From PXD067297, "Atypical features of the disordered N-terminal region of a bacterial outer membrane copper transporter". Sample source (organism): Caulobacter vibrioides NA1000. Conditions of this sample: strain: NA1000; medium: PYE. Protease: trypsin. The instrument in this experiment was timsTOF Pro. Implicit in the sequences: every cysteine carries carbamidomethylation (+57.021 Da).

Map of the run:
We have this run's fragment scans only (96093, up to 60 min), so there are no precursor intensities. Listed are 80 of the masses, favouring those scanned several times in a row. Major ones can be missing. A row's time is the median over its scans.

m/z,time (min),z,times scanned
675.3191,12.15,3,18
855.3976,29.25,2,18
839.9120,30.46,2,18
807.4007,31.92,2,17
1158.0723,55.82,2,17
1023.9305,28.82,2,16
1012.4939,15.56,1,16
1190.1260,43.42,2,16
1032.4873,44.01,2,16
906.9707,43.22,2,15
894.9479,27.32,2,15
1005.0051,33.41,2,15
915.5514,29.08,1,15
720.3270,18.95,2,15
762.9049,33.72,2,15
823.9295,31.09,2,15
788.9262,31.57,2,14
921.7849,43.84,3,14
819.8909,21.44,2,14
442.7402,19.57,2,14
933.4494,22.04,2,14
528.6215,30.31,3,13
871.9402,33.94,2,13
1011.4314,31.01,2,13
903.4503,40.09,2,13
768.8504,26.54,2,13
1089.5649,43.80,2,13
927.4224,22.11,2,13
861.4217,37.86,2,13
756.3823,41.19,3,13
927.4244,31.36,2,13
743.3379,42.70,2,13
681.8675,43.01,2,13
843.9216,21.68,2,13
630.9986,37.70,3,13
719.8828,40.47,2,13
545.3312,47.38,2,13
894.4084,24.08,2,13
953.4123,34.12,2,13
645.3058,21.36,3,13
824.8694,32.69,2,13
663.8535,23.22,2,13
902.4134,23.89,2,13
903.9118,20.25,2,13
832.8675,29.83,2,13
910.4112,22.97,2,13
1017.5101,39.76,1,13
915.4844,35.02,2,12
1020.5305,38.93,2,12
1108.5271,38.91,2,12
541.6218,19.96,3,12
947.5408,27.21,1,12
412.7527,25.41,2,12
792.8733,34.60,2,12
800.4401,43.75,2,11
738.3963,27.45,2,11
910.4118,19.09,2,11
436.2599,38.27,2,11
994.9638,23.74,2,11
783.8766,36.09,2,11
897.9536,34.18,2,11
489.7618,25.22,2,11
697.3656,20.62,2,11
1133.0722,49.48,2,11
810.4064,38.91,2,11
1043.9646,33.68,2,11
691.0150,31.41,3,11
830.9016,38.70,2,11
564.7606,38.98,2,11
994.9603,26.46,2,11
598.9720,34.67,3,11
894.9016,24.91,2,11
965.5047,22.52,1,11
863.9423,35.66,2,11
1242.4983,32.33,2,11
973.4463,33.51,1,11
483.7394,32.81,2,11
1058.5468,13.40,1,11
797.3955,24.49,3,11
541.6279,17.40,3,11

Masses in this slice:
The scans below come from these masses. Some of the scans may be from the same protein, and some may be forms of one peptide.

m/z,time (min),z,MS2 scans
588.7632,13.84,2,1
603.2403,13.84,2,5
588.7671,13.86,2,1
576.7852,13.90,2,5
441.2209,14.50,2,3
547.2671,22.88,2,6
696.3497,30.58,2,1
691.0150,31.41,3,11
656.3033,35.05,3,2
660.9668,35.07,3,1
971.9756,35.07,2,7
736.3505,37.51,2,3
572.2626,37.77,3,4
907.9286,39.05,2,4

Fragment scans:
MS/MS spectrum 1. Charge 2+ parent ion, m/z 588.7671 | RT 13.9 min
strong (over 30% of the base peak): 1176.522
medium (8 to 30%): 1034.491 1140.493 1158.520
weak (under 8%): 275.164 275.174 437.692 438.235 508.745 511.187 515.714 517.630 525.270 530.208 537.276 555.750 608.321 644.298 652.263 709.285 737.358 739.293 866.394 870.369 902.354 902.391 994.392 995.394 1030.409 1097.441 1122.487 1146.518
Top candidate: DRNELSYGAK plus an aluminium ion in place of three protons (+23.958 Da), site not determined
Chance of being right: 0.40
Protein: Beta-barrel porin type 2 (CCNA_00162, A0A0H3C3X1), if the peptide is right
Interpreted peaks: y3 (275.17) | y4 (438.24) | y5 (525.27) | b5 (652.26) | b6 (739.29) | b7 (902.35) | b9 (1030.41) | b9^2 (515.71) | precursor (1176.52)

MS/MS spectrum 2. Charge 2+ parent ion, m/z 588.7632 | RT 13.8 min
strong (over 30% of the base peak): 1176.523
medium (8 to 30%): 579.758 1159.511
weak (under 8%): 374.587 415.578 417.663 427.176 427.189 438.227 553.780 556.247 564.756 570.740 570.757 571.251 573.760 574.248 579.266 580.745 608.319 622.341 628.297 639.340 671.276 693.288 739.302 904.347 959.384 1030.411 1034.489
Top candidate: DRNELSYGAK and an aluminium ion in place of three protons (+23.958 Da), position not fixed by the fragments
Chance of being right: 0.40
Protein: Beta-barrel porin type 2 (CCNA_00162, A0A0H3C3X1), if the peptide is right
Interpreted peaks: y4 (438.23) | b6 (739.30) | b8 (959.38) | b9 (1030.41) | precursor-H2O^2 (579.76) | precursor (1176.52)

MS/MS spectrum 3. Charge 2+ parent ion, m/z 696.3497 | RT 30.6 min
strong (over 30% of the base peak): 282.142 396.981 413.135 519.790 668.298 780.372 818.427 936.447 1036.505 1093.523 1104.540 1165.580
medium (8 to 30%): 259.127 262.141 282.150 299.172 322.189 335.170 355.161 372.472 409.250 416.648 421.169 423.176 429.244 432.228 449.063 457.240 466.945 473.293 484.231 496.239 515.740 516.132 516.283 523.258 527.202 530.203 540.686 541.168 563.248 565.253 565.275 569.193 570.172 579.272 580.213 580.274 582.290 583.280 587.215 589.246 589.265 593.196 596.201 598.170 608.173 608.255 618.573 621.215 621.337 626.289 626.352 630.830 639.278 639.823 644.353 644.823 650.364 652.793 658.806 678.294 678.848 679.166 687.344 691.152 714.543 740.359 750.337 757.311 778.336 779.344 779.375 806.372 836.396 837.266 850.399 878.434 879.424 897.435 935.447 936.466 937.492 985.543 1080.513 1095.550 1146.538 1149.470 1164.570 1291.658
Top candidate: NIAGTGVVDQDFR
Chance of being right: 0.99
Protein: Beta-barrel porin type 2 (CCNA_00162, A0A0H3C3X1)
Interpreted peaks: y2 (322.19) | y4 (565.28) | y6 (779.38) | y7 (878.43) | y8 (935.45) | y9 (1036.51) | y10 (1093.52) | y11 (1164.57) | b3 (299.17) | b5 (457.24) | y11-H2O (1146.54) | b3-NH3 (282.14) | b10-H2O (937.49) | a5 (429.24) | precursor-H2O^2 (687.34) | y8 iso1 (936.45)

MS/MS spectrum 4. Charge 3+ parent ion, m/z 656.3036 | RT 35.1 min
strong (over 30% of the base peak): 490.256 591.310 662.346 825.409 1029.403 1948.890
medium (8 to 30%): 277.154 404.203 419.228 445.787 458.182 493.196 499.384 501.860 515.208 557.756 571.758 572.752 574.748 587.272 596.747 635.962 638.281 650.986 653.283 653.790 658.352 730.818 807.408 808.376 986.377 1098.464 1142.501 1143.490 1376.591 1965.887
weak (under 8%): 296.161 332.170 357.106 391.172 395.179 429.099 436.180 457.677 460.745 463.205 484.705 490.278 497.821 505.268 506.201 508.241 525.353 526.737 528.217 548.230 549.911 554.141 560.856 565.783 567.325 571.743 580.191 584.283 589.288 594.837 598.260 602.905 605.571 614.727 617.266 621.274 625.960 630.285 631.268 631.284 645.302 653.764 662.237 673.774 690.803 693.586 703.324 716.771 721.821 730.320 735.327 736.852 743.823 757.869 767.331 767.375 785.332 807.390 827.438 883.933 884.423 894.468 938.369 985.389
Top candidate: AEYAVSPDTAIYATATGNK + an aluminium ion in place of three protons (+23.958 Da) (site open)
Chance of being right: 0.40
Protein: Beta-barrel porin type 2 (CCNA_00162, A0A0H3C3X1), if the peptide is right
Interpreted peaks: y4 (419.23) | y5 (490.26) | y6 (591.31) | y6^2 (296.16) | y7 (662.35) | y8 (825.41) | y10^2 (505.27) | b10 (1029.40) | b11 (1142.50) | b13 (1376.59) | y8-H2O (807.41) | y8-NH3 (808.38) | y8-H2O^2 (404.20) | y9-H2O^2 (460.75) | internal-IY (277.15)

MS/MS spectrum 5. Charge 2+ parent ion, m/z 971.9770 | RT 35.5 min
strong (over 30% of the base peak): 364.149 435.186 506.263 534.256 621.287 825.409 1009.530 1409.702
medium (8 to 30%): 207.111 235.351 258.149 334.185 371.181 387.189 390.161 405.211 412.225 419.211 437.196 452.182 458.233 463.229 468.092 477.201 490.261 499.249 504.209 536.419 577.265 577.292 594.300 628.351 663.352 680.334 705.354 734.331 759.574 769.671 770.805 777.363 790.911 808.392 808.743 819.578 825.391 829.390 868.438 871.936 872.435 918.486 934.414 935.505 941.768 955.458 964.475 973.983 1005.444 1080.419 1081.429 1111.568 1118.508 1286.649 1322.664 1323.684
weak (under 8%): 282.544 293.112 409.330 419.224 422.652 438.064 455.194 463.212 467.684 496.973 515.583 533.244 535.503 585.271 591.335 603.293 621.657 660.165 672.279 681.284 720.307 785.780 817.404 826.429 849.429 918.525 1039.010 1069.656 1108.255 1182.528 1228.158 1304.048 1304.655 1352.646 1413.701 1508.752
Top candidate: AEYAVSPDTAIYATATGNK
Chance of being right: 0.99
Protein: Beta-barrel porin type 2 (CCNA_00162, A0A0H3C3X1)
Interpreted peaks: y4 (419.22) | y5 (490.26) | y8 (825.41) | y10 (1009.53) | y13 (1322.66) | y14 (1409.70) | y14^2 (705.35) | y15 (1508.75) | y17^2 (871.94) | b3 (364.15) | b4 (435.19) | b5 (534.26) | b6 (621.29) | b9 (934.41) | b10 (1005.44) | b13 (1352.65) | y8-NH3 (808.39) | y13-H2O (1304.66) | a5 (506.26)

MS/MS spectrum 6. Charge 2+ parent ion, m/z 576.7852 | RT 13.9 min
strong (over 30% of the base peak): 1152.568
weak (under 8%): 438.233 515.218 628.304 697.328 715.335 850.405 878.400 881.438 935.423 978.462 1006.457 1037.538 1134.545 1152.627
Top candidate: DRNELSYGAK
Chance of being right: 0.99
Protein: Beta-barrel porin type 2 (CCNA_00162, A0A0H3C3X1)
Interpreted peaks: y4 (438.23) | y8 (881.44) | y9 (1037.54) | b4 (515.22) | b5 (628.30) | b6 (715.34) | b7 (878.40) | b8 (935.42) | b9 (1006.46) | b6-H2O (697.33) | a7 (850.41) | a9 (978.46) | precursor (1152.57)

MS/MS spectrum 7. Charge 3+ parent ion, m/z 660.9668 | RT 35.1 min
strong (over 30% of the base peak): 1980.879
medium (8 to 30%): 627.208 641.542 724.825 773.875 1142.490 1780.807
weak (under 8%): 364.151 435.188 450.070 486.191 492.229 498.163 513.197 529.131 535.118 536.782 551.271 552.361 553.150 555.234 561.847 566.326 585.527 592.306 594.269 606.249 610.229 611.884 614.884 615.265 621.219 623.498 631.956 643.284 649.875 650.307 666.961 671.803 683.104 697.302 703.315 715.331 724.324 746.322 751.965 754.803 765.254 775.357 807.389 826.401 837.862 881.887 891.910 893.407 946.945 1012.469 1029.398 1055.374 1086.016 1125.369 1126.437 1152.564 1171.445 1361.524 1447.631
Top candidate: none found

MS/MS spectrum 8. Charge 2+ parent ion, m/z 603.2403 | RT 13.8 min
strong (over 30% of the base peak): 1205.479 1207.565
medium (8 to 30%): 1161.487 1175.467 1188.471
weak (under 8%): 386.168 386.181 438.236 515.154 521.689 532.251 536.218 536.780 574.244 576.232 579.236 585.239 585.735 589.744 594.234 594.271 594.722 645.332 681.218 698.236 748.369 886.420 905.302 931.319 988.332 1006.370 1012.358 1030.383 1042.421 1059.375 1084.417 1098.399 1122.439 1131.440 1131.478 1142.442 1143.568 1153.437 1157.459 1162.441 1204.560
Top candidate: DRNELSYGAK + an iron(III) ion in place of three protons (+52.911 Da) (site open)
Chance of being right: 0.40
Protein: Beta-barrel porin type 2 (CCNA_00162, A0A0H3C3X1), if the peptide is right
Interpreted peaks: y4 (438.24) | b3 (386.18) | b5 (681.22) | b7 (931.32) | b8 (988.33) | b9 (1059.38) | precursor-H2O^2 (594.23) | precursor-NH3^2 (594.72) | precursor (1205.48)

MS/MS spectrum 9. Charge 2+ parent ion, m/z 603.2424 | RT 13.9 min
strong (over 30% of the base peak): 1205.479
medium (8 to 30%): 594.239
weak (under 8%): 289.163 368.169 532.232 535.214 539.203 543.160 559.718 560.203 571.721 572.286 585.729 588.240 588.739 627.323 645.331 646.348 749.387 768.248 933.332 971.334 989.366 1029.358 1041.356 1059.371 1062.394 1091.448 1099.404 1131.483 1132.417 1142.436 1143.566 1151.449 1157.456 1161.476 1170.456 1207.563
Top candidate: DRNELSYGAK + an iron(III) ion in place of three protons (+52.911 Da) (site open)
Chance of being right: 0.40
Protein: Beta-barrel porin type 2 (CCNA_00162, A0A0H3C3X1), if the peptide is right
Interpreted peaks: b6 (768.25) | b9 (1059.37) | b3-H2O (368.17) | b9-H2O (1041.36) | precursor-H2O^2 (594.24) | precursor (1205.48)

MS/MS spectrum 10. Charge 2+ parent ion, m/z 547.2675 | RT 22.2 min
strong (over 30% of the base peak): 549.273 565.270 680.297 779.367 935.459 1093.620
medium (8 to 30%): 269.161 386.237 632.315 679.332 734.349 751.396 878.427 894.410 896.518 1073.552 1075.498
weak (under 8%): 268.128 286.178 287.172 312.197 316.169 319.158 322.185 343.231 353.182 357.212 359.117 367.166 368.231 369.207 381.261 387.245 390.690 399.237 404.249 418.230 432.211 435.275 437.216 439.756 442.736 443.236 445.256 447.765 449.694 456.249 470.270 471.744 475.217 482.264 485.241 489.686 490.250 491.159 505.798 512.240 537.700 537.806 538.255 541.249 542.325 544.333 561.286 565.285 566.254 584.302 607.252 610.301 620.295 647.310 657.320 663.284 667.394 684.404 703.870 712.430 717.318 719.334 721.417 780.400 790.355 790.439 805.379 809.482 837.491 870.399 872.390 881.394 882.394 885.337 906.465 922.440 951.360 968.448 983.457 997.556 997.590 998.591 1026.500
Against scan 3, this peptide measures about 298.16 Da lighter. Recurring here: that scan's y2, y4, y6, y7 and y8.
Top candidate: GTGVVDQDFR
Chance of being right: 0.99
Protein: Beta-barrel porin type 2 (CCNA_00162, A0A0H3C3X1)
Interpreted peaks: y2 (322.19) | y3 (437.22) | y4 (565.27) | y5 (680.30) | y6 (779.37) | y7 (878.43) | y8 (935.46) | b7 (657.32) | y5-NH3 (663.28) | precursor-H2O^2 (538.26) | internal-DQD (359.12)
Looks chimeric with: SVVAGIAEGCK (2+), giving b3 (286.18) | b4 (357.21) | y7 (734.35) | y8 (805.38)

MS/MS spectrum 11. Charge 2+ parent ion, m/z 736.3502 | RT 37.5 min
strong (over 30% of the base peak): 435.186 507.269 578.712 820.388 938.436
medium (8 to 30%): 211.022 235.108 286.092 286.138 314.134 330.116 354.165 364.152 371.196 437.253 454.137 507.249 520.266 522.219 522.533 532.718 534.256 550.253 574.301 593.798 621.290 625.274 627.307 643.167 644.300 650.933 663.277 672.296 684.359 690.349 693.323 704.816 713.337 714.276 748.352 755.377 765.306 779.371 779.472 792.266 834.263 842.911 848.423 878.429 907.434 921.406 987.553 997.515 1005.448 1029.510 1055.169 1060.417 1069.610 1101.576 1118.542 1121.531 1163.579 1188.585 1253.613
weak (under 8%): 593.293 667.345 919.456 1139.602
Relative to scan 5, the neutral mass is about 471.25 Da lighter. The peaks in common include that scan's b3, b4, b5, b6 and b10. Moved by the same mass: that scan's y8 to 354.17 (y3 here), y14 to 938.44 (y9 here).
Top candidate: AEYAVSPDTAIYAT
Chance of being right: 0.75
Protein: Beta-barrel porin type 2 (CCNA_00162, A0A0H3C3X1), if the peptide is right
Interpreted peaks: y3 (354.17) | y9 (938.44) | b3 (364.15) | b4 (435.19) | b5 (534.26) | b6 (621.29) | b10 (1005.45) | b11 (1118.54) | y5-H2O (520.27) | y12-H2O (1253.61) | a6 (593.29) | internal-PDT (314.13)

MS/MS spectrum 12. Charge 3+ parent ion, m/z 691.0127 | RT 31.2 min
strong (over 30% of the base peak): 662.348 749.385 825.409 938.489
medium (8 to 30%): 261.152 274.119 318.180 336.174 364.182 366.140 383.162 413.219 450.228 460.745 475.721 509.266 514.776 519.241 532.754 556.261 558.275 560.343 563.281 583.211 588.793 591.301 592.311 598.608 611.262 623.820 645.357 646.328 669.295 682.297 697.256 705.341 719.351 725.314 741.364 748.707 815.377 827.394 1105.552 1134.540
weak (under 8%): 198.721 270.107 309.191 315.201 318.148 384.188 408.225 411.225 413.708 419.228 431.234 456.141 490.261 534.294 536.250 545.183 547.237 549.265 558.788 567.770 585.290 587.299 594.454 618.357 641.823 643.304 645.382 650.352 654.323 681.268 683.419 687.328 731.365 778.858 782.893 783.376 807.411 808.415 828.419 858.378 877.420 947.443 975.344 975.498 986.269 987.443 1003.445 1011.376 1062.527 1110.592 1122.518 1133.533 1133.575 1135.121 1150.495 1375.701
Relative to scan 5, the neutral mass is about 128.08 Da heavier. Recurring here: that scan's y4, y5 and y8. Shifted by that mass: that scan's b5 to 662.35 (b6 here), b10 to 1133.53 (b11 here).
Top candidate: KAEYAVSPDTAIYATATGNK
Chance of being right: 0.99
Protein: Beta-barrel porin type 2 (CCNA_00162, A0A0H3C3X1)
Interpreted peaks: y2 (261.15) | y3 (318.18) | y4 (419.23) | y5 (490.26) | y6 (591.30) | y8 (825.41) | y9 (938.49) | y11 (1110.59) | b5 (563.28) | b6 (662.35) | b7 (749.39) | b10 (1062.53) | b11 (1133.53) | b12^2 (623.82) | b13^2 (705.34) | b17^2 (877.42) | y8-H2O (807.41) | y9-H2O^2 (460.75) | b7-H2O (731.37) | b8-H2O (828.42) | b11-H2O^2 (558.28) | b15-NH3^2 (782.89) | a11 (1105.55)

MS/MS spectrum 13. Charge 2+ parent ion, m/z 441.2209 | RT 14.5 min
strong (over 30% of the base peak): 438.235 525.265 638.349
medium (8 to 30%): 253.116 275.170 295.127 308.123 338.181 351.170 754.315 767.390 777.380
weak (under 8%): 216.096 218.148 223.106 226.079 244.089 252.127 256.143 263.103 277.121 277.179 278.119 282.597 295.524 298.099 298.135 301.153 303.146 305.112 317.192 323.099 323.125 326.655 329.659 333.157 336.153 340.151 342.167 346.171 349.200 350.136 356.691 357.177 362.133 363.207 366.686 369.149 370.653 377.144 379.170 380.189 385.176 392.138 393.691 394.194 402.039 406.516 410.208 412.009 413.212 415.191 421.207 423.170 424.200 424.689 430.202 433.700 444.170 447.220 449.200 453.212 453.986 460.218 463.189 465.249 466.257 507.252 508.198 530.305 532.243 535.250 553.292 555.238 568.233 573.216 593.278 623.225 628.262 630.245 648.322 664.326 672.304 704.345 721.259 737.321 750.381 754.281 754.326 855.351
Compared with scan 6, this peptide measures about 271.13 Da lighter. Shared peaks include that scan's y4. Shifted by that mass: scan 6's b4 to 244.09 (b2 here), b5 to 357.18 (b3 here).
Top candidate: NELSYGAK
Chance of being right: 0.99
Protein: Beta-barrel porin type 2 (CCNA_00162, A0A0H3C3X1)
Interpreted peaks: y2 (218.15) | y3 (275.17) | y4 (438.24) | y5 (525.27) | y6 (638.35) | y7 (767.39) | b2 (244.09) | b3 (357.18) | y4-NH3 (421.21) | y5-H2O (507.25) | b2-H2O (226.08) | b3-NH3 (340.15) | a2 (216.10) | internal-SYG (308.12)

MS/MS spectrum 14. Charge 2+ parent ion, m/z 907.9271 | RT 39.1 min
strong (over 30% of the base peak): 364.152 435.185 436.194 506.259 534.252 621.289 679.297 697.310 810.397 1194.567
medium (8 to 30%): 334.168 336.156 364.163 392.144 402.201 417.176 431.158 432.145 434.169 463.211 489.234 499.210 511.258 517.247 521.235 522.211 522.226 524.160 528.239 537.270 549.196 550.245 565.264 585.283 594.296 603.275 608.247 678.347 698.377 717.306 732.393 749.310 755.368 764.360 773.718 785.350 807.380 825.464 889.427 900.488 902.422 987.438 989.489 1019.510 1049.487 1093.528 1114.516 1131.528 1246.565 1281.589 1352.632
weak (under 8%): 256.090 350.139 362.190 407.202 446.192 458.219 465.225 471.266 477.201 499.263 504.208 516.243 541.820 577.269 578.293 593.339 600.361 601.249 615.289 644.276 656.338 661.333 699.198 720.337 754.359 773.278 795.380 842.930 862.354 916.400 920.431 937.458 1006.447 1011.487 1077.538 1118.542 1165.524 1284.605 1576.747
Compared with scan 5, the neutral mass is about 128.10 Da lighter. Recurring here: scan 5's b3, b4, b5, b6 and b13. Shifted by that mass: scan 5's y8 to 697.31 (y7 here), y13 to 1194.57 (y12 here).
Top candidate: AEYAVSPDTAIYATATGN
Chance of being right: 0.90
Protein: Beta-barrel porin type 2 (CCNA_00162, A0A0H3C3X1)
Interpreted peaks: y5 (463.21) | y7 (697.31) | y8 (810.40) | y12 (1194.57) | b3 (364.15) | b4 (435.19) | b5 (534.25) | b6 (621.29) | b11 (1118.54) | b12 (1281.59) | b13 (1352.63) | y5-NH3 (446.19) | y7-H2O (679.30) | b4-H2O (417.18) | b5-H2O (516.24) | b6-H2O (603.28) | b9-H2O (916.40) | b10-H2O (987.44) | a3 (336.16) | a5 (506.26)

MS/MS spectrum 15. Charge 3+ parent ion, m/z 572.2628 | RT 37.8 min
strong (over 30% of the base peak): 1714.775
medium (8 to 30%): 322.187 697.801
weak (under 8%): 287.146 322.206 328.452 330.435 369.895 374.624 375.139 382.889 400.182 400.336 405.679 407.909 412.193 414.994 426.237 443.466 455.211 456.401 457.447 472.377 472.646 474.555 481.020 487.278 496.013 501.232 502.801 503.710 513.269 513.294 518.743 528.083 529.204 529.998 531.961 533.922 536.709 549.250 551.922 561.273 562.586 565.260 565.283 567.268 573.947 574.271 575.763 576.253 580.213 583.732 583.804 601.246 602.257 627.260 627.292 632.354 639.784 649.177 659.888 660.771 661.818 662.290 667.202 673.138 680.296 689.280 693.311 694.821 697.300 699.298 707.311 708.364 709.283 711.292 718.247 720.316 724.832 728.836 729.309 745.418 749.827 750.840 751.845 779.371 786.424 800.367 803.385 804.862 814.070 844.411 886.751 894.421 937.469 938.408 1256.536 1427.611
Top candidate: DVANIAGTGVVDQDFR plus a calcium ion in place of two protons (+37.947 Da), site not determined
Chance of being right: 0.40
Protein: Beta-barrel porin type 2 (CCNA_00162, A0A0H3C3X1), if the peptide is right
Interpreted peaks: y2 (322.19) | y5 (718.25) | y14^2 (750.84) | y15^2 (800.37) | y15^3 (533.92) | b4 (400.18) | b5 (513.27) | b6-NH3 (567.27) | precursor (1714.78)

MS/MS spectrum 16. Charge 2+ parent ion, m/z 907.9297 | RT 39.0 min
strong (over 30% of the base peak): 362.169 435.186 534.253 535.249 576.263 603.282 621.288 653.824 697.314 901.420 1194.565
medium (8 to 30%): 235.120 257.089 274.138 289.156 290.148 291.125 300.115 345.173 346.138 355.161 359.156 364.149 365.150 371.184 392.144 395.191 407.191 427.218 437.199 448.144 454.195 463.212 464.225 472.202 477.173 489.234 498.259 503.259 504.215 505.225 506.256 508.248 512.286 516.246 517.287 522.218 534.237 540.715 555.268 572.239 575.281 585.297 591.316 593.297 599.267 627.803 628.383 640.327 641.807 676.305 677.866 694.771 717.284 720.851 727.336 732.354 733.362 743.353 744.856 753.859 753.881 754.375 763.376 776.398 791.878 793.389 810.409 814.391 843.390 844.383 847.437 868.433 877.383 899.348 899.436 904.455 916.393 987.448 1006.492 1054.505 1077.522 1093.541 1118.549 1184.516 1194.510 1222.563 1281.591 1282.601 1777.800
Same precursor as scan 14 and at about the same time. Recurring here: that scan's b5, b6, b11, b12, y5, y7, y8 and y12.
Top candidate: AEYAVSPDTAIYATATGN
Chance of being right: 0.99
Protein: Beta-barrel porin type 2 (CCNA_00162, A0A0H3C3X1)
Interpreted peaks: y3 (291.13) | y4 (362.17) | y5 (463.21) | y7 (697.31) | y8 (810.41) | y12 (1194.57) | b3 (364.15) | b4 (435.19) | b5 (534.25) | b6 (621.29) | b11 (1118.55) | b12 (1281.59) | b3-H2O (346.14) | b5-H2O (516.25) | b6-H2O (603.28) | b9-H2O (916.39) | b10-H2O (987.45) | a4 (407.19) | a5 (506.26) | internal-TAT (274.14) | b12 iso1 (1282.60)

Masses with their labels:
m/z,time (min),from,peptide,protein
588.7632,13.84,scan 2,"DRNELSYGAK, carrying an aluminium ion in place of three protons (+23.958 Da) at an undetermined site (only a guess)","Beta-barrel porin type 2 (A0A0H3C3X1), if the peptide is right"
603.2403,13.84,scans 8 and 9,DRNELSYGAK + an iron(III) ion in place of three protons (+52.911 Da) (site open) (only a guess),"Beta-barrel porin type 2 (A0A0H3C3X1), if the peptide is right"
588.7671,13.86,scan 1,"DRNELSYGAK and an aluminium ion in place of three protons (+23.958 Da), position not fixed by the fragments (only a guess)","Beta-barrel porin type 2 (A0A0H3C3X1), if the peptide is right"
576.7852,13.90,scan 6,DRNELSYGAK,Beta-barrel porin type 2 (A0A0H3C3X1)
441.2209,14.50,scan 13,NELSYGAK,Beta-barrel porin type 2 (A0A0H3C3X1)
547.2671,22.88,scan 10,GTGVVDQDFR,Beta-barrel porin type 2 (A0A0H3C3X1)
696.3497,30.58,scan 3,NIAGTGVVDQDFR,Beta-barrel porin type 2 (A0A0H3C3X1)
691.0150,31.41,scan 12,KAEYAVSPDTAIYATATGNK,Beta-barrel porin type 2 (A0A0H3C3X1)
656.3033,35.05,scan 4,"AEYAVSPDTAIYATATGNK, carrying an aluminium ion in place of three protons (+23.958 Da) at an undetermined site (only a guess)","Beta-barrel porin type 2 (A0A0H3C3X1), if the peptide is right"
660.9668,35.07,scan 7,unlabelled,-
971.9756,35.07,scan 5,AEYAVSPDTAIYATATGNK,Beta-barrel porin type 2 (A0A0H3C3X1)
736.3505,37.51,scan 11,AEYAVSPDTAIYAT (uncertain),"Beta-barrel porin type 2 (A0A0H3C3X1), if the peptide is right"
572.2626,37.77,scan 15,"DVANIAGTGVVDQDFR, carrying a calcium ion in place of two protons (+37.947 Da) at an undetermined site (only a guess)","Beta-barrel porin type 2 (A0A0H3C3X1), if the peptide is right"
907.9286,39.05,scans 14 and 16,AEYAVSPDTAIYATATGN,Beta-barrel porin type 2 (A0A0H3C3X1)

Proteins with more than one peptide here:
- Scans 3, 5, 6, 10, 12, 13, 14 and 16: 7 peptides of Beta-barrel porin type 2 (CCNA_00162, A0A0H3C3X1). These scans cover residues 202-243 of its 422 residues. Scans 1, 2, 4, 8, 9, 11 and 15 may belong here too.